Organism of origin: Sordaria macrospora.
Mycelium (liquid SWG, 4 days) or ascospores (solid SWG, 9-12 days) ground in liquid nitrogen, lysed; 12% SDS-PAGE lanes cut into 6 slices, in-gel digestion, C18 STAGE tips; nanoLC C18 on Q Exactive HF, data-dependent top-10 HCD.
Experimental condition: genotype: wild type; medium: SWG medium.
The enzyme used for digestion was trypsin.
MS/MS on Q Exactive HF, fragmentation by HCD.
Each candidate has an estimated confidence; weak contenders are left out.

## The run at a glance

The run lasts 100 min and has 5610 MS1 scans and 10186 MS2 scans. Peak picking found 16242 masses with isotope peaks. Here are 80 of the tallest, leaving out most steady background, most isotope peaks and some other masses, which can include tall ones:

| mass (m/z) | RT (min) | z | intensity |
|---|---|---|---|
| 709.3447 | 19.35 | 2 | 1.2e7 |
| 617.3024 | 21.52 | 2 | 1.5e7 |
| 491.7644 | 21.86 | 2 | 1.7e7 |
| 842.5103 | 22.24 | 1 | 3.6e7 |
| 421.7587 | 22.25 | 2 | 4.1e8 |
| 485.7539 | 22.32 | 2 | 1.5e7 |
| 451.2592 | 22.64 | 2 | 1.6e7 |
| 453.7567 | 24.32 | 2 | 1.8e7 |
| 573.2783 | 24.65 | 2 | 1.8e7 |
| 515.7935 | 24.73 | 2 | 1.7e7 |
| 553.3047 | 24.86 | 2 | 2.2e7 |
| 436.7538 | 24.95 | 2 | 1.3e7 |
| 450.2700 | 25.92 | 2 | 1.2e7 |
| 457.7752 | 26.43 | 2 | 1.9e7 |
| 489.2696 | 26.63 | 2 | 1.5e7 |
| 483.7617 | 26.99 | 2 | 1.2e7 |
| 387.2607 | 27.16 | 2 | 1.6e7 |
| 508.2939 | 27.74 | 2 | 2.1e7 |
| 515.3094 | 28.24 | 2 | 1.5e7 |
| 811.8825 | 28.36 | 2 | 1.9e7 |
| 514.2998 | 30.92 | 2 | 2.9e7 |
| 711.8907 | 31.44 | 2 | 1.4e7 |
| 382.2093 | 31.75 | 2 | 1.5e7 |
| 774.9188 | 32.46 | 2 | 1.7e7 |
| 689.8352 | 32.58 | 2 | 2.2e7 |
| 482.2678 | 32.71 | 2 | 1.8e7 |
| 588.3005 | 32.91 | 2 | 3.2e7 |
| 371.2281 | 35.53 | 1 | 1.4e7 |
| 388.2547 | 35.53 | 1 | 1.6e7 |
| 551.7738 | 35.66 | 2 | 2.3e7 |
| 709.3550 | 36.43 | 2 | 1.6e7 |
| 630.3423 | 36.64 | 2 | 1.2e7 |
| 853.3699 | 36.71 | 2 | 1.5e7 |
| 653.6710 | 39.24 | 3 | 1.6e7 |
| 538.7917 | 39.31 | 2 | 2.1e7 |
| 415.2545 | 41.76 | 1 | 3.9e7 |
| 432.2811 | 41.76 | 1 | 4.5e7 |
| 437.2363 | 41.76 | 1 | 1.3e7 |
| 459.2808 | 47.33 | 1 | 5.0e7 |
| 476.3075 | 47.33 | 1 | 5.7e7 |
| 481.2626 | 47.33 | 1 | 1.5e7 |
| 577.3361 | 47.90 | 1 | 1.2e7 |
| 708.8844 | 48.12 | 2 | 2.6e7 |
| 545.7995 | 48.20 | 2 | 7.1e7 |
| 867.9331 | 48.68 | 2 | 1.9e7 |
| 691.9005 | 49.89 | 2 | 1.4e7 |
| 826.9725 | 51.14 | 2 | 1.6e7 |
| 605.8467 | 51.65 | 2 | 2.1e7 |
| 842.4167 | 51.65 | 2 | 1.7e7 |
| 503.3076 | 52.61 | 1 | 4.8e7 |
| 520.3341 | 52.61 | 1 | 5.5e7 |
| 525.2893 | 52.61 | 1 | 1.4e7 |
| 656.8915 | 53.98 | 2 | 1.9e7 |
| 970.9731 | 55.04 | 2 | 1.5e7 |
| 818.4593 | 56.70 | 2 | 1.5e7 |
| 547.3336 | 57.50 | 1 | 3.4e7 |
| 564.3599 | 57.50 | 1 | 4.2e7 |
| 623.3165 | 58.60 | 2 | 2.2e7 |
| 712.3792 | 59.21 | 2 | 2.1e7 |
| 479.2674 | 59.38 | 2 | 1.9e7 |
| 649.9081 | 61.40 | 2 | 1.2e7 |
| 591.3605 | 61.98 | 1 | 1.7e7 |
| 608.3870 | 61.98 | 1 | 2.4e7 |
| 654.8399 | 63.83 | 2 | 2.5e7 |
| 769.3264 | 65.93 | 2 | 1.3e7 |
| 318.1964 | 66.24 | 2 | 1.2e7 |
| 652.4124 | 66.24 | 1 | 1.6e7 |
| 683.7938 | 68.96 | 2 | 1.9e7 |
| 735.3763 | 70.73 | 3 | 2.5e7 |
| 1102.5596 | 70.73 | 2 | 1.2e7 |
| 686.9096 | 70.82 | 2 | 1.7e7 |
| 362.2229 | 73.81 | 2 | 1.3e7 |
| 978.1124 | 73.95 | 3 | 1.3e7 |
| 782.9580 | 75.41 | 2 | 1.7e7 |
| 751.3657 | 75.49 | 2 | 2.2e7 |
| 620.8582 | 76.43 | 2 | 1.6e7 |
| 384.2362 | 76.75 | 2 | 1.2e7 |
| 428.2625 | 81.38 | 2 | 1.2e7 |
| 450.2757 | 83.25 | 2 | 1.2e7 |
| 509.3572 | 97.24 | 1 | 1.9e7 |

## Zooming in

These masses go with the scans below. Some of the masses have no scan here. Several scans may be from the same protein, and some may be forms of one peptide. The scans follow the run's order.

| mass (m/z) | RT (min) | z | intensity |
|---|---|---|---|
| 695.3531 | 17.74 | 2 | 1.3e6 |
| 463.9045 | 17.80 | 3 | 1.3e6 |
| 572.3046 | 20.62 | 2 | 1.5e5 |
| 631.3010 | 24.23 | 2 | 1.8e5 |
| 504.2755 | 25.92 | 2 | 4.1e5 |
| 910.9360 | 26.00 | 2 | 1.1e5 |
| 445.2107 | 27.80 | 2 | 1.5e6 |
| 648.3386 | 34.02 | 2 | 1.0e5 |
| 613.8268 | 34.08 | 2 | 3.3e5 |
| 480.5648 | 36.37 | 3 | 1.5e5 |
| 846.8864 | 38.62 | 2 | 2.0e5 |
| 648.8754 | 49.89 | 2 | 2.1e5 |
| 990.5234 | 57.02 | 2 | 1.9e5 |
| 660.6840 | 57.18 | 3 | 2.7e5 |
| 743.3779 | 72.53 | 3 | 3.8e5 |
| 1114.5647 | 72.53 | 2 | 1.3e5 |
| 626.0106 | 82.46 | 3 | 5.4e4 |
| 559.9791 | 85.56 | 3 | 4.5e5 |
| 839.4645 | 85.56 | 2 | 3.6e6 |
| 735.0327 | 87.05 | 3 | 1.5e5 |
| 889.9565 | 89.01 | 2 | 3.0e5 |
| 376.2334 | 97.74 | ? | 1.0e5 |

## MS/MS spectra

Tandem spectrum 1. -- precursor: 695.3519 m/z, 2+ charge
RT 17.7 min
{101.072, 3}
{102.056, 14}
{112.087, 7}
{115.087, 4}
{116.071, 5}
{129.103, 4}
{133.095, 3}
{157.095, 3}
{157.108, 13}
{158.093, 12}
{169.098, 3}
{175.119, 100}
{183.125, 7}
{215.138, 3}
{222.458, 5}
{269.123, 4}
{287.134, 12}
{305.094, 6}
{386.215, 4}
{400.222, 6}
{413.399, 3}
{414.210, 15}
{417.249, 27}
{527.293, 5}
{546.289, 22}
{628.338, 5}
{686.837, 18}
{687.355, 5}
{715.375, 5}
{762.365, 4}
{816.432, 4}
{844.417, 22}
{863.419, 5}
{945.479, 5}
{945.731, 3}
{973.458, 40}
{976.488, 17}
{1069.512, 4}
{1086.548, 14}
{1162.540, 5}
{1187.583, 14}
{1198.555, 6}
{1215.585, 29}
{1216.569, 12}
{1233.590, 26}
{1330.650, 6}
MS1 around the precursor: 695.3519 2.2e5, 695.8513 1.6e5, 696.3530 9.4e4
Top hit: RAGELTSEELER (99%)
Interpreted peaks: {"175.119": "y1+", "973.458": "b9+", "1215.585": "b11+", "417.249": "y3+", "1233.590": "y11+", "546.289": "y4+", "844.417": "b8+", "686.837": "precursor-NH3++", "976.488": "y8+", "414.210": "b4+", "1086.548": "b10+", "102.056": "immonium E", "157.108": "y1-H2O+", "287.134": "y2-NH3+", "1216.569": "y11-NH3+", "158.093": "y1-NH3+", "112.087": "immonium R-NH3", "400.222": "y3-NH3+", "1198.555": "b11-NH3+", "863.419": "y7+", "628.338": "b6+", "715.375": "b7+", "527.293": "b5+", "762.365": "y6+", "1069.512": "b10-NH3+", "386.215": "a4+", "215.138": "int LT"}

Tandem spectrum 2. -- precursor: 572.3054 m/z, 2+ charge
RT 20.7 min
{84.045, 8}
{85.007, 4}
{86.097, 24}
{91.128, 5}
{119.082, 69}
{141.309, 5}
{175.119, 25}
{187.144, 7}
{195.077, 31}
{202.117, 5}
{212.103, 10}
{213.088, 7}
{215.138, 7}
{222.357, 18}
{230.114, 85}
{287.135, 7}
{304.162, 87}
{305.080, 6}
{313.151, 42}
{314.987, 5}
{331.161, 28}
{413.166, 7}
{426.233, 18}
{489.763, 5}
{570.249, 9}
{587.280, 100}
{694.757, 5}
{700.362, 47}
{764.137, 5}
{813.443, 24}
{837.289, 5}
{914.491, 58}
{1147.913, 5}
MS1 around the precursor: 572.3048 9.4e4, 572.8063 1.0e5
Top hit: TQTILPADER (99%)
Interpreted peaks: {"587.280": "y5+", "304.162": "y2+", "230.114": "b2+", "914.491": "y8+", "700.362": "y6+", "313.151": "b3-H2O+", "331.161": "b3+", "175.119": "y1+", "813.443": "y7+", "86.097": "immonium L/I", "426.233": "b4-H2O+", "212.103": "b2-H2O+", "570.249": "y5-NH3+", "84.045": "immonium E-H2O", "213.088": "b2-NH3+", "287.135": "y2-NH3+", "187.144": "int TI-CO", "413.166": "int PADE", "215.138": "int TI", "202.117": "a2+"}

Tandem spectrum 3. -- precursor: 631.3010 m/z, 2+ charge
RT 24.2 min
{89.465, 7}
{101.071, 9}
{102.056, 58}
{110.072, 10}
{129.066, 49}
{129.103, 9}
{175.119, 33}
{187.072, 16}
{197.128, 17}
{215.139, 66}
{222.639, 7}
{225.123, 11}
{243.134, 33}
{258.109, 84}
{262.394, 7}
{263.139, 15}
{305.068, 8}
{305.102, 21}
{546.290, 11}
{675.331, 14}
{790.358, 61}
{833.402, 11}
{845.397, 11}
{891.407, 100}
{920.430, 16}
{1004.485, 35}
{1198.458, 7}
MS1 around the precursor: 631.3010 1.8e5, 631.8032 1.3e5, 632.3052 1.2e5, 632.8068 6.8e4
Top hit: AGELTS[Formyl]EELER (90%)
Interpreted peaks: {"891.407": "y7+", "258.109": "b3+", "215.139": "int LT", "790.358": "y6+", "102.056": "immonium E", "129.066": "b2+", "1004.485": "y8+", "243.134": "int EL", "175.119": "y1+", "197.128": "int LT-H2O", "187.072": "int GE", "675.331": "y5+", "546.290": "y4+", "225.123": "int EL-H2O", "101.071": "a2+"}

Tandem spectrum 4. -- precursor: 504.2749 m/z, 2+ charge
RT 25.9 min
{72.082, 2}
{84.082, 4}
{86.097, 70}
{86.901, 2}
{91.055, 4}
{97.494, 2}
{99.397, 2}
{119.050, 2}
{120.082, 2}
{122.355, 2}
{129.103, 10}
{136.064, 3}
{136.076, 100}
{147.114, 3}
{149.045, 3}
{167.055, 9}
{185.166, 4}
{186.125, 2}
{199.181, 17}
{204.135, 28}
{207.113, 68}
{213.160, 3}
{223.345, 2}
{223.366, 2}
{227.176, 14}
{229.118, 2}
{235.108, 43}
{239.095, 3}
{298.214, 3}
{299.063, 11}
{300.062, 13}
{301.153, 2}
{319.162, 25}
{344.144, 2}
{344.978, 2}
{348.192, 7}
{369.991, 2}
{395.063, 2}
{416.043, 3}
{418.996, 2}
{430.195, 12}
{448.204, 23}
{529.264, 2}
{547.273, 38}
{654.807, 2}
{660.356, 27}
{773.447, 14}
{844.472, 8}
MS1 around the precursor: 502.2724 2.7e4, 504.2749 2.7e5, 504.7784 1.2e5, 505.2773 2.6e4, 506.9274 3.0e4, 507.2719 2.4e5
Top hit: YAIIVEDGK (99%)
Interpreted peaks: {"136.076": "immonium Y", "86.097": "immonium L/I", "207.113": "a2+", "235.108": "b2+", "547.273": "y5+", "204.135": "y2+", "660.356": "y6+", "319.162": "y3+", "448.204": "y4+", "199.181": "int II-CO", "227.176": "int II", "773.447": "y7+", "430.195": "y4-H2O+", "129.103": "y1-H2O+", "844.472": "y8+", "348.192": "b3+", "185.166": "int IV-CO", "84.082": "immonium K-NH3", "213.160": "int IV", "298.214": "int AII", "147.114": "y1+", "186.125": "y2-H2O+", "529.264": "y5-H2O+", "344.144": "int VED", "301.153": "y3-H2O+", "72.082": "immonium V", "229.118": "int VE"}

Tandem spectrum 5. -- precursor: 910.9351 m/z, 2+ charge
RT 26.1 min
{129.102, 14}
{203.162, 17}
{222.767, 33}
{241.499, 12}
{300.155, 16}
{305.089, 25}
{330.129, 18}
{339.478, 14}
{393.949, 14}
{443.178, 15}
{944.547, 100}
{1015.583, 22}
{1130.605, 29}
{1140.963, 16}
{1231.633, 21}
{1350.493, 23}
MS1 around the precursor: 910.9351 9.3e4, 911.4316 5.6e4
Top hit: [Acetyl]-ADVDM[Oxidation]TDAPASTDVVKK (90%)
Interpreted peaks: {"944.547": "y9+", "1130.605": "y11+", "1015.583": "y10+", "1231.633": "y12+", "330.129": "int DVD", "300.155": "a3+", "443.178": "b4+", "129.102": "y1-H2O+"}

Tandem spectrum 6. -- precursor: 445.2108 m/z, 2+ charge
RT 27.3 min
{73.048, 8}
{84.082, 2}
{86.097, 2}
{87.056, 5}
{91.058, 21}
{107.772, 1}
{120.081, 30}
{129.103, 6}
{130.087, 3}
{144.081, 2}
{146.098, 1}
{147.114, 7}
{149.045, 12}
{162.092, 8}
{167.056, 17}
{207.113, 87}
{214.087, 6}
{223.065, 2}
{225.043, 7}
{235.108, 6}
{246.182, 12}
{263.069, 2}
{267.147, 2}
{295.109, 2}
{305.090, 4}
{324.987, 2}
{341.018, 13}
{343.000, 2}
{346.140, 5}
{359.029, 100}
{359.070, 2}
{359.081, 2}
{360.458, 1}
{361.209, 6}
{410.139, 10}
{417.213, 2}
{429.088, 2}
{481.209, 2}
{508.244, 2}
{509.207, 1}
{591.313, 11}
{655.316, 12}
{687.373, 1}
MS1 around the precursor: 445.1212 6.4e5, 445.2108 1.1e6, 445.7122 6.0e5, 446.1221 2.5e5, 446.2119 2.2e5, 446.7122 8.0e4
Top hit: SFFM[Oxidation]DVK (99%)
Interpreted peaks: {"207.113": "a2+", "120.081": "immonium F", "246.182": "y2+", "655.316": "y5+", "591.313": "y5-CH4SO+", "410.139": "int FM[Oxidation]D", "147.114": "y1+", "361.209": "y3+", "129.103": "y1-H2O+", "235.108": "b2+", "130.087": "y1-NH3+", "508.244": "y4+", "84.082": "immonium K-NH3", "509.207": "int FM[Oxidation]DV"}

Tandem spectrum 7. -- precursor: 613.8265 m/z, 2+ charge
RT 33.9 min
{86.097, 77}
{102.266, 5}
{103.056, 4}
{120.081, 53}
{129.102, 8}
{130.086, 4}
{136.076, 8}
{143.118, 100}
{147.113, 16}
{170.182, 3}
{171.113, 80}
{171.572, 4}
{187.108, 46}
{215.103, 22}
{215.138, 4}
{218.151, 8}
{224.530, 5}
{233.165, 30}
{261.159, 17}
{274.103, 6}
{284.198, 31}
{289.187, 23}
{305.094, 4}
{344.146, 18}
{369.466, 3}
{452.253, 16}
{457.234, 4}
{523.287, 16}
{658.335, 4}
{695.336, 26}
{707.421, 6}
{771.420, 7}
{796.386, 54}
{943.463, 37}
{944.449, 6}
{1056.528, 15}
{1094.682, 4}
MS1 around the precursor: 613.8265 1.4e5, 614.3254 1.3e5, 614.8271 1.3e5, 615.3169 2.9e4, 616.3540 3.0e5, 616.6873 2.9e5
Top hit: AVLFTGDAYAAK (99%)
Interpreted peaks: {"143.118": "a2+", "171.113": "b2+", "86.097": "immonium L/I", "796.386": "y8+", "120.081": "immonium F", "943.463": "y9+", "284.198": "b3+", "233.165": "int LF-CO", "695.336": "y7+", "289.187": "y3+", "261.159": "int LF", "523.287": "y5+", "147.113": "y1+", "452.253": "y4+", "1056.528": "y10+", "218.151": "y2+", "129.102": "y1-H2O+", "136.076": "immonium Y", "274.103": "int TGD", "130.086": "y1-NH3+"}

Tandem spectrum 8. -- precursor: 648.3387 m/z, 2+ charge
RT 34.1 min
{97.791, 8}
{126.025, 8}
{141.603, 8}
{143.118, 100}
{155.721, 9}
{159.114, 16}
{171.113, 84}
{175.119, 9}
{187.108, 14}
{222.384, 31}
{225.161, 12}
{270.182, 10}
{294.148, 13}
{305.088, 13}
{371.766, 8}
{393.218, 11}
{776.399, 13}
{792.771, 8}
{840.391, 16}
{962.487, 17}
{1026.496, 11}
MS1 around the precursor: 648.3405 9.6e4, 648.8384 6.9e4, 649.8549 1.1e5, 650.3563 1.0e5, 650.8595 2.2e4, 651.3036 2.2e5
Top hit: AVVSVNDAFVM[Oxidation]K (90%)
Interpreted peaks: {"143.118": "a2+", "171.113": "b2+", "159.114": "int VS-CO", "840.391": "y7+", "187.108": "int VS", "776.399": "y7-CH4SO+", "294.148": "y2+", "1026.496": "y9+", "393.218": "y3+", "270.182": "b3+"}

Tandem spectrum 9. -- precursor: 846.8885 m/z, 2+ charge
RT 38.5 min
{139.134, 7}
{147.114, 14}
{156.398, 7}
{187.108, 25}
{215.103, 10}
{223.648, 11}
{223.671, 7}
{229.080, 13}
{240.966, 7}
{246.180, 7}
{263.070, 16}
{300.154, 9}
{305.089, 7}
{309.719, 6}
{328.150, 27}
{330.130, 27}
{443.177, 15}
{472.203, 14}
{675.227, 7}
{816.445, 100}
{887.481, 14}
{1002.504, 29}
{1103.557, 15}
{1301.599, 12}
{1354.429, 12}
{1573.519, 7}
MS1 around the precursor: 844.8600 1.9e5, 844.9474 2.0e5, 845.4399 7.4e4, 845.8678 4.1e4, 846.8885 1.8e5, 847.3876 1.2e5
Compared with scan 5, the neutral mass is about 128.09 Da lighter. Shared peaks include that scan's b4+. Shifted by that mass: that scan's y9+ to 816.445 (y8+ here), y10+ to 887.481 (y9+ here), y11+ to 1002.504 (y10+ here), y12+ to 1103.557 (y11+ here).
Top hit: [Acetyl]-ADVDM[Oxidation]TDAPASTDVVK (99%)
Interpreted peaks: {"816.445": "y8+", "1002.504": "y10+", "330.130": "int DVD", "328.150": "b3+", "187.108": "int DV-CO", "263.070": "int DM[Oxidation]", "443.177": "b4+", "1103.557": "y11+", "472.203": "int PASTD", "147.114": "y1+", "887.481": "y9+", "229.080": "b2+", "215.103": "int DV", "300.154": "a3+", "246.180": "y2+"}

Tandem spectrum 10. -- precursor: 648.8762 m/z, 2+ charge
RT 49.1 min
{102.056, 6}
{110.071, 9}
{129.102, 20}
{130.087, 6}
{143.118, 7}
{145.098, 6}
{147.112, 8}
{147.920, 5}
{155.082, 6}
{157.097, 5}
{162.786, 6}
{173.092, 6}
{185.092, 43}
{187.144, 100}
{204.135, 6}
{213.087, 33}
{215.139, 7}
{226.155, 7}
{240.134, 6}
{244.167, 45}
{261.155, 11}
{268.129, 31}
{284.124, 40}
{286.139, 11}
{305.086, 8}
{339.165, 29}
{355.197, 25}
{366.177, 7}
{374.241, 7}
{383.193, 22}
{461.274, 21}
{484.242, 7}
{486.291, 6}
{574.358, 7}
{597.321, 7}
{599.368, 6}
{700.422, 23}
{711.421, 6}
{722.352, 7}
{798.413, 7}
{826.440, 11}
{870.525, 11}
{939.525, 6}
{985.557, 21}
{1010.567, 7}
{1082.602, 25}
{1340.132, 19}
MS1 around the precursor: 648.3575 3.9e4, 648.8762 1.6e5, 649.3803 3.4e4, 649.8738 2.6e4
Top hit: TLPDAVTIIEPK (99%)
Interpreted peaks: {"187.144": "a2+", "244.167": "y2+", "284.124": "int PDA", "1082.602": "y10+", "355.197": "y3-H2O+", "700.422": "y6+", "383.193": "int PDAV", "985.557": "y9+", "129.102": "y1-H2O+", "286.139": "int DAV", "870.525": "y8+", "147.112": "y1+", "215.139": "b2+", "226.155": "y2-H2O+", "484.242": "int PDAVT", "597.321": "b6+", "486.291": "y4+", "130.087": "y1-NH3+", "599.368": "y5+", "102.056": "immonium E"}

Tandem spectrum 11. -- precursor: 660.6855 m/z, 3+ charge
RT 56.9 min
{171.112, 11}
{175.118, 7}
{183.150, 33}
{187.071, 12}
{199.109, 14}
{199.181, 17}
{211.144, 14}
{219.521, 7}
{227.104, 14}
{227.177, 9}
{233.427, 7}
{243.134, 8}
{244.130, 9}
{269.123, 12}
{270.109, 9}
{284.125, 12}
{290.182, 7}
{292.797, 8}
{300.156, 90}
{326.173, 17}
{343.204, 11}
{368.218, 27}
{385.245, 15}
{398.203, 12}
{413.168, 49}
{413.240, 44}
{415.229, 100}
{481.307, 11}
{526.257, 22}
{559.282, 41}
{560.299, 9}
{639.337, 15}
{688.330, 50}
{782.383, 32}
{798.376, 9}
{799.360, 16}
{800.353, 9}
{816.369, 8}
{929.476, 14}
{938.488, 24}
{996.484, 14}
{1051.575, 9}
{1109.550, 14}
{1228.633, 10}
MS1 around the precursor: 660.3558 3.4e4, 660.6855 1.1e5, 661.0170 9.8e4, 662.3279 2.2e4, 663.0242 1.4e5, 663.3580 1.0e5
Top hit: IGELLPEGELLQEGSPGNK (99%)
Interpreted peaks: {"415.229": "y4+", "300.156": "b3+", "688.330": "y7+", "413.168": "int PEGE", "413.240": "b4+", "559.282": "y6+", "183.150": "int LP-CO", "938.488": "b9+", "199.181": "int LL-CO", "799.360": "y8-NH3+", "639.337": "int PEGELL", "385.245": "a4+", "211.144": "int LP", "929.476": "y9+", "227.104": "int PE", "199.109": "int PE-CO", "398.203": "y4-NH3+", "284.125": "int PEG", "269.123": "int PGN", "187.071": "int GE", "171.112": "b2+", "1228.633": "y12+", "227.177": "int LL", "1051.575": "b10+", "798.376": "y8-H2O+", "244.130": "y2-NH3+", "816.369": "y8+", "243.134": "int EL"}

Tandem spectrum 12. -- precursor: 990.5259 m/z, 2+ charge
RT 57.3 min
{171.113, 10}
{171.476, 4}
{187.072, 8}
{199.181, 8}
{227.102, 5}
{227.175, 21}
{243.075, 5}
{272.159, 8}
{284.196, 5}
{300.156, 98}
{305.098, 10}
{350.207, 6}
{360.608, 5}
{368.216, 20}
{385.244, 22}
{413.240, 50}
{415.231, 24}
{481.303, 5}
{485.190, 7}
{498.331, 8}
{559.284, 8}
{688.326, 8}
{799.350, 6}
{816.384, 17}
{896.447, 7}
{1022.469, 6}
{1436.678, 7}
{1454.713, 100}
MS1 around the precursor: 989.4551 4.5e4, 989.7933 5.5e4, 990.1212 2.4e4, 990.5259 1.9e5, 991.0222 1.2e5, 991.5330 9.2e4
Same neutral mass as scan 11, in a different charge state and at about the same time. Shared peaks include scan 11's b2+, b3+, b4+, y4+, y6+, y7+ and y8+.
Top hit: IGELLPEGELLQEGSPGNK (90%)
Interpreted peaks: {"1454.713": "y14+", "300.156": "b3+", "413.240": "b4+", "415.231": "y4+", "385.244": "a4+", "227.175": "int LL", "816.384": "y8+", "171.113": "b2+", "688.326": "y7+", "559.284": "y6+", "187.072": "int GE", "272.159": "a3+", "199.181": "int LL-CO", "227.102": "int PE"}

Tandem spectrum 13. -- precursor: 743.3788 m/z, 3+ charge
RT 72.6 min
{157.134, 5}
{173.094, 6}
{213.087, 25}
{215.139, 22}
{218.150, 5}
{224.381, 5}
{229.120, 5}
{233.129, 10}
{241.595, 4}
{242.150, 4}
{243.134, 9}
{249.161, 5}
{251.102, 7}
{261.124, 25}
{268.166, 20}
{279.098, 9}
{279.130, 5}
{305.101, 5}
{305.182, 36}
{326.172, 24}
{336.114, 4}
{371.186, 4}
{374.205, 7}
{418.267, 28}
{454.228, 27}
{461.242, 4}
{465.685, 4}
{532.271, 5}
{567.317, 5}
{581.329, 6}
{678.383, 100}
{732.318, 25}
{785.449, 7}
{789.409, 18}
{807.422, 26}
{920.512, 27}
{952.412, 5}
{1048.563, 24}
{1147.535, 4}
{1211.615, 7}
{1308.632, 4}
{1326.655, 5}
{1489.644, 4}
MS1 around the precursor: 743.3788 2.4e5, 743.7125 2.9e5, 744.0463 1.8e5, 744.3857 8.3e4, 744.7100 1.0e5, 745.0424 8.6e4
Top hit: ATLPDLQYDYGALEPYISAK (99%)
Interpreted peaks: {"678.383": "y6+", "305.182": "y3+", "418.267": "y4+", "920.512": "y8+", "454.228": "int PDLQ", "807.422": "y7+", "213.087": "int PD", "261.124": "int PY", "732.318": "int PDLQYD", "326.172": "int LPD", "1048.563": "y10+", "215.139": "int TL", "268.166": "b3-H2O+", "789.409": "y7-H2O+", "233.129": "int PY-CO", "279.098": "int YD", "243.134": "int LE", "251.102": "int YD-CO", "374.205": "int PYI", "1211.615": "y11+", "173.094": "b2+", "581.329": "y5+", "218.150": "y2+", "1326.655": "y12+", "229.120": "int DL", "461.242": "int PYIS", "242.150": "int LQ", "1308.632": "b12+"}

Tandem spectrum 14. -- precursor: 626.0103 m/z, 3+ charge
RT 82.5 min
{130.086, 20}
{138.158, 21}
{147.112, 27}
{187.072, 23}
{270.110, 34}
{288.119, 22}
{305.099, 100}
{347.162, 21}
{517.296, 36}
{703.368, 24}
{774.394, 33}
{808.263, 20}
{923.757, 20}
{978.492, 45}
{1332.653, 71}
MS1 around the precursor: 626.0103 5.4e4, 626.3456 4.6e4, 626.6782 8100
Top hit: DATIVLSVVGFAADGEALK (90%)
Interpreted peaks: {"978.492": "y10+", "517.296": "y5+", "270.110": "b3-H2O+", "774.394": "y8+", "147.112": "y1+", "703.368": "y7+", "187.072": "b2+", "288.119": "b3+", "130.086": "y1-NH3+"}

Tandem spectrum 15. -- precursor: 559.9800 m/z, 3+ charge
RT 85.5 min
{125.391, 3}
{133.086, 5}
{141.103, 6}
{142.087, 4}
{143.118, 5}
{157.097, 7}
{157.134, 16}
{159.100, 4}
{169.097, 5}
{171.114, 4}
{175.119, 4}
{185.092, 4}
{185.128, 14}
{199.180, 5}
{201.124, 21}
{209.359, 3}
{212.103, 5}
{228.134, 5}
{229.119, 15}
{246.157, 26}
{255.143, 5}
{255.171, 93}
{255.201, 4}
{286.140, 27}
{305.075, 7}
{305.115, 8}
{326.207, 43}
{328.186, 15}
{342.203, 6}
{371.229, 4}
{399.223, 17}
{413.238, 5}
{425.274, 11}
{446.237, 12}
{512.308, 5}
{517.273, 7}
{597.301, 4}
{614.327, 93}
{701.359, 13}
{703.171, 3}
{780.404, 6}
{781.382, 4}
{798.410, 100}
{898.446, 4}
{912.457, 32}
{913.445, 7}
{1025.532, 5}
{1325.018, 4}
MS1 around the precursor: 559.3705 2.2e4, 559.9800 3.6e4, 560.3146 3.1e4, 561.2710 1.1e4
Top hit: [Acetyl]-VLAVDLLNPSPAAEAR (99%)
Interpreted peaks: {"798.410": "y8+", "255.171": "b2+", "614.327": "y6+", "326.207": "b3+", "912.457": "y9+", "286.140": "int AVD", "246.157": "y2+", "201.124": "int DL-CO", "399.223": "int LAVD", "157.134": "int LA-CO", "229.119": "int DL", "328.186": "int VDL", "185.128": "int LA", "701.359": "y7+", "446.237": "y4+", "425.274": "b4+", "157.097": "int PS-CO", "517.273": "y5+", "780.404": "y8-H2O+", "342.203": "int DLL", "141.103": "int PA-CO", "169.097": "int PA", "212.103": "int NP", "1025.532": "y10+", "228.134": "int LN", "143.118": "int AV-CO", "171.114": "int AV", "781.382": "y8-NH3+", "175.119": "y1+", "142.087": "b1+", "597.301": "y6-NH3+", "185.092": "int PS"}

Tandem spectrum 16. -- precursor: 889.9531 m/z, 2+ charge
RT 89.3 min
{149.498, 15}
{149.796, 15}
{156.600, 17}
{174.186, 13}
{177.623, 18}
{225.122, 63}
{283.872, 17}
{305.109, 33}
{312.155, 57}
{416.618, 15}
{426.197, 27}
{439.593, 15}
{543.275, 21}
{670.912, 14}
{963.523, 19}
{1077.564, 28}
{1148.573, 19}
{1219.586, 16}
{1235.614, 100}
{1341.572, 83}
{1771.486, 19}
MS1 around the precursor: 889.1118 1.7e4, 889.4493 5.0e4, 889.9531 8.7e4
Top hit: unknown

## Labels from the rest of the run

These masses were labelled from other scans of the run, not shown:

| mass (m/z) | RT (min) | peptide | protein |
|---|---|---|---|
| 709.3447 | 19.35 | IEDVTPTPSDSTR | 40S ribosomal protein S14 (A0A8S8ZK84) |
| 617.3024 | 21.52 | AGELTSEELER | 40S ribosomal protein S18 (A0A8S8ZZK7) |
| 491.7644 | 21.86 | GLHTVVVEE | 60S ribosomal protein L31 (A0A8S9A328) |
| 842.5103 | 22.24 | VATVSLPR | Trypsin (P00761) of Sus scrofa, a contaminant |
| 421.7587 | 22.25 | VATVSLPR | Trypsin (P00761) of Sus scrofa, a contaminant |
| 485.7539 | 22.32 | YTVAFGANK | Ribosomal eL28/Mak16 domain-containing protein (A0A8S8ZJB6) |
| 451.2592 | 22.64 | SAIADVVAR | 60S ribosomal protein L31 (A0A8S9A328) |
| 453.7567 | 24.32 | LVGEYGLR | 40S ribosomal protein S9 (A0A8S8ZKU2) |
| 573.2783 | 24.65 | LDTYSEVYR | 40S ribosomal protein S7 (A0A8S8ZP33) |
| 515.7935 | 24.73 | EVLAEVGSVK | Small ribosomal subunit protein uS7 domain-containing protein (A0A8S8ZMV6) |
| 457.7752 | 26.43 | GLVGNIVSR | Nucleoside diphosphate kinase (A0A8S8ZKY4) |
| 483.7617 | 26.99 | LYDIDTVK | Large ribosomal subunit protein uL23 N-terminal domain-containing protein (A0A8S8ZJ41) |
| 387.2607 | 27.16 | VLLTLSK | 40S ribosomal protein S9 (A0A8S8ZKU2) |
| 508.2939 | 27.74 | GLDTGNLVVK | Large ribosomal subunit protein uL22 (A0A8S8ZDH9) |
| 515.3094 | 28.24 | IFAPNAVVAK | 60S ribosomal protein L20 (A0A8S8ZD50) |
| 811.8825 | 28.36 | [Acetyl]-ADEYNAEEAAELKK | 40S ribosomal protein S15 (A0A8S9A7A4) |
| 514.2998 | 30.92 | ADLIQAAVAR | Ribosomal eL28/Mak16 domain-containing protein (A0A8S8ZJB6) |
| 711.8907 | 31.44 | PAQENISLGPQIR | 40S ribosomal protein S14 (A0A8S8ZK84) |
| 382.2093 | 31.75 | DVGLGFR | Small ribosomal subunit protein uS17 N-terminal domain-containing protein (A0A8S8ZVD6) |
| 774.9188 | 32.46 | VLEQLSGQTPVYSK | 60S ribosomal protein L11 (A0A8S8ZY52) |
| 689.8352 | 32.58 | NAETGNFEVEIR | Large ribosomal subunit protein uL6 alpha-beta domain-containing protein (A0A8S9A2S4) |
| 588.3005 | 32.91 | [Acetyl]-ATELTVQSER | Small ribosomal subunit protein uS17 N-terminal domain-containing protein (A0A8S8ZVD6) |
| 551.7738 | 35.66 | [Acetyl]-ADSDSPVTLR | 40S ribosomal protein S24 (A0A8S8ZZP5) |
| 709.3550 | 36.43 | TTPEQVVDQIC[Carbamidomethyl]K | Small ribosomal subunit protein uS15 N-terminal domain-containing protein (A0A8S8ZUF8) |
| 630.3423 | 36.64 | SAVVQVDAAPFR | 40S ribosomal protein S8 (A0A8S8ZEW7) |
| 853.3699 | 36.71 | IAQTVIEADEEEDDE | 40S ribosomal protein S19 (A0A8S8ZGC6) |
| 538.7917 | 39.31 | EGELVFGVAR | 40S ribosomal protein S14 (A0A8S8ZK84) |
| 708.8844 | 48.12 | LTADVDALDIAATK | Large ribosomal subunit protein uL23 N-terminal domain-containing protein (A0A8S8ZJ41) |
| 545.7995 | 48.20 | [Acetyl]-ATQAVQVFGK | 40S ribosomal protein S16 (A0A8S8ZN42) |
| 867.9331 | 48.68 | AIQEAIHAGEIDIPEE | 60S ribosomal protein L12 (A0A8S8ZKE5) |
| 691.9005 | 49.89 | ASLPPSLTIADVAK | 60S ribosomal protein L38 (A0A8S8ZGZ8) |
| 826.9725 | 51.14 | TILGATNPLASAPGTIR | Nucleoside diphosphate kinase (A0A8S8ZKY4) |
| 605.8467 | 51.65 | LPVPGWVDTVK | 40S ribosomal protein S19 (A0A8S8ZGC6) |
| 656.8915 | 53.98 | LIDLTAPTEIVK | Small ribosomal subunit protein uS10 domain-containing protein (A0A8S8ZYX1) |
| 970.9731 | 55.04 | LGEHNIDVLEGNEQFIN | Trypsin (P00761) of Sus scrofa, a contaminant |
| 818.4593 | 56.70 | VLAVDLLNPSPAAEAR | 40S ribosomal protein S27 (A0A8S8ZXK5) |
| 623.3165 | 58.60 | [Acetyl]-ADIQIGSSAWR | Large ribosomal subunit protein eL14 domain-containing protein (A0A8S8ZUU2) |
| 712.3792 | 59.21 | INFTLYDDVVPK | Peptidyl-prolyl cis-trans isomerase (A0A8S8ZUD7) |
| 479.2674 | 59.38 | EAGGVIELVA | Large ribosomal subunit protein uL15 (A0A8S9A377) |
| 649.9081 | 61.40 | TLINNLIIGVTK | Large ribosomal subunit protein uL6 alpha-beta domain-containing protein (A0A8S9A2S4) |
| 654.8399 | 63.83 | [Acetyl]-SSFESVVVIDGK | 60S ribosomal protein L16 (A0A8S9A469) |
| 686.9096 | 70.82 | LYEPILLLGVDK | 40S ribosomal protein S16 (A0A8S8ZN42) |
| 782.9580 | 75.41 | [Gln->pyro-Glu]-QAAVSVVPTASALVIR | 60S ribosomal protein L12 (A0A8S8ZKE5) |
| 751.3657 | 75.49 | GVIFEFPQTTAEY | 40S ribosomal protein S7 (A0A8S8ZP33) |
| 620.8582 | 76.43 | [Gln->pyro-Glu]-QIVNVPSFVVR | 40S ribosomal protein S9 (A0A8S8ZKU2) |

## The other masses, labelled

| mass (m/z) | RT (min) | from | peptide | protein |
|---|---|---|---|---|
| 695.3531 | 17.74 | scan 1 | RAGELTSEELER | 40S ribosomal protein S18 (A0A8S8ZZK7) |
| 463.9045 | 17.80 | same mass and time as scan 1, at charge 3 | RAGELTSEELER | 40S ribosomal protein S18 (A0A8S8ZZK7) |
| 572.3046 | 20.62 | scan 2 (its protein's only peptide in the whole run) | TQTILPADER | Carboxymuconolactone decarboxylase-like domain-containing protein (A0A8S8ZHJ2) (rests on one peptide) |
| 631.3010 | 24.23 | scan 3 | AGELTS[Formyl]EELER | 40S ribosomal protein S18 (A0A8S8ZZK7) |
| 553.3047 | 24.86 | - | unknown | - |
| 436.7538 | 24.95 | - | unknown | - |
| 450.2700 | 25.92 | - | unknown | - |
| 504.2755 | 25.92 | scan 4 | YAIIVEDGK | Thioredoxin domain-containing protein (A0A8S9A200) |
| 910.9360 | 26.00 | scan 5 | [Acetyl]-ADVDM[Oxidation]TDAPASTDVVKK | RING-type domain-containing protein (A0A8S8ZRB0) |
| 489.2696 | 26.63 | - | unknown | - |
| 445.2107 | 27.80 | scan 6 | SFFM[Oxidation]DVK | 40S ribosomal protein S27 (A0A8S8ZXK5) |
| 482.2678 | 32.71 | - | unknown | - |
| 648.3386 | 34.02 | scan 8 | AVVSVNDAFVM[Oxidation]K | Thioredoxin domain-containing protein (A0A8S9A200) |
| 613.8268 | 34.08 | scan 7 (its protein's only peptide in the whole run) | AVLFTGDAYAAK | N-acetyltransferase domain-containing protein (A0A8S8ZY04) (rests on one peptide) |
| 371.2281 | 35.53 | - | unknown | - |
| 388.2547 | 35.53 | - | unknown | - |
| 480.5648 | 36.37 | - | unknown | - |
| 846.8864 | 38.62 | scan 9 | [Acetyl]-ADVDM[Oxidation]TDAPASTDVVK | RING-type domain-containing protein (A0A8S8ZRB0) |
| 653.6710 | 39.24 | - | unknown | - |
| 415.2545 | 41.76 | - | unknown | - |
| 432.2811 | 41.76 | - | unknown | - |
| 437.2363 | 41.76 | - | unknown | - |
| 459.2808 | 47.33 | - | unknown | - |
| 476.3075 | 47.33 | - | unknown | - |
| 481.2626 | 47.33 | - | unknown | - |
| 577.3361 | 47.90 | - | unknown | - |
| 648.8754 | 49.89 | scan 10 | TLPDAVTIIEPK | 40S ribosomal protein S3 (A0A8S8ZF38) |
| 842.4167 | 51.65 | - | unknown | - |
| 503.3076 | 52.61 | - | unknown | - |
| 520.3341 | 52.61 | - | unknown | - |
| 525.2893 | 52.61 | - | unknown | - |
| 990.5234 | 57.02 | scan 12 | IGELLPEGELLQEGSPGNK | Thioredoxin domain-containing protein (A0A8S9A200) |
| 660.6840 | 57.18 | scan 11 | IGELLPEGELLQEGSPGNK | Thioredoxin domain-containing protein (A0A8S9A200) |
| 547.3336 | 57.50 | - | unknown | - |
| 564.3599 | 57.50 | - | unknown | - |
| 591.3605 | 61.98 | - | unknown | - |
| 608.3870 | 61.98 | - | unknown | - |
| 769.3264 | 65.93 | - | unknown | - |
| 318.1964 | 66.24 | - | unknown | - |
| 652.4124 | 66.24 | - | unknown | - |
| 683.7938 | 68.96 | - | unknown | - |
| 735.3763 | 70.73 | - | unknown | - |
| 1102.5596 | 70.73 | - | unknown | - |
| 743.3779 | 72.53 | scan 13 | ATLPDLQYDYGALEPYISAK | Superoxide dismutase (A0A8S8ZSY2) |
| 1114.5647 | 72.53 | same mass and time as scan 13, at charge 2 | ATLPDLQYDYGALEPYISAK | Superoxide dismutase (A0A8S8ZSY2) |
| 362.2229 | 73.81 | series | probably an ethoxylated polymer, in a series 44.026 Da apart in neutral mass | - |
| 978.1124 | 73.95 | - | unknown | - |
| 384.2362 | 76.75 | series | probably an ethoxylated polymer, in a series 44.026 Da apart in neutral mass | - |
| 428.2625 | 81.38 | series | probably an ethoxylated polymer, in a series 44.026 Da apart in neutral mass | - |
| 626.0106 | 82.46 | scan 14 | DATIVLSVVGFAADGEALK | Proteasome subunit beta type-6 (A0A8S8ZPC5) |
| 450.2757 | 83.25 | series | probably an ethoxylated polymer, in a series 44.026 Da apart in neutral mass | - |
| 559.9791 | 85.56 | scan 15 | [Acetyl]-VLAVDLLNPSPAAEAR | 40S ribosomal protein S27 (A0A8S8ZXK5) |
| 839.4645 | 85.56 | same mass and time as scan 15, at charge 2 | [Acetyl]-VLAVDLLNPSPAAEAR | 40S ribosomal protein S27 (A0A8S8ZXK5) |
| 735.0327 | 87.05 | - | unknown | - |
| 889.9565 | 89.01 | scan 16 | unknown | - |
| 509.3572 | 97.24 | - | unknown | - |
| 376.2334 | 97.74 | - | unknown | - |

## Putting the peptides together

- Scans 1 and 3: 2 peptides of 40S ribosomal protein S18 (SMACR_01909, A0A8S8ZZK7). These scans cover residues 57-68 of its 156 residues.
- Scans 4, 8, 11 and 12: 3 peptides of Thioredoxin domain-containing protein (SMACR_05911, A0A8S9A200). These scans cover residues 33-51, 98-109 and 155-163 of its 186 residues.
- Scans 5 and 9: 2 peptides of RING-type domain-containing protein (SMACR_07095, A0A8S8ZRB0). These scans cover residues 2-18 of its 122 residues.
- Scans 6 and 15: 2 peptides of 40S ribosomal protein S27 (SMACR_01302, A0A8S8ZXK5). These scans cover residues 2-17 and 30-36 of its 82 residues.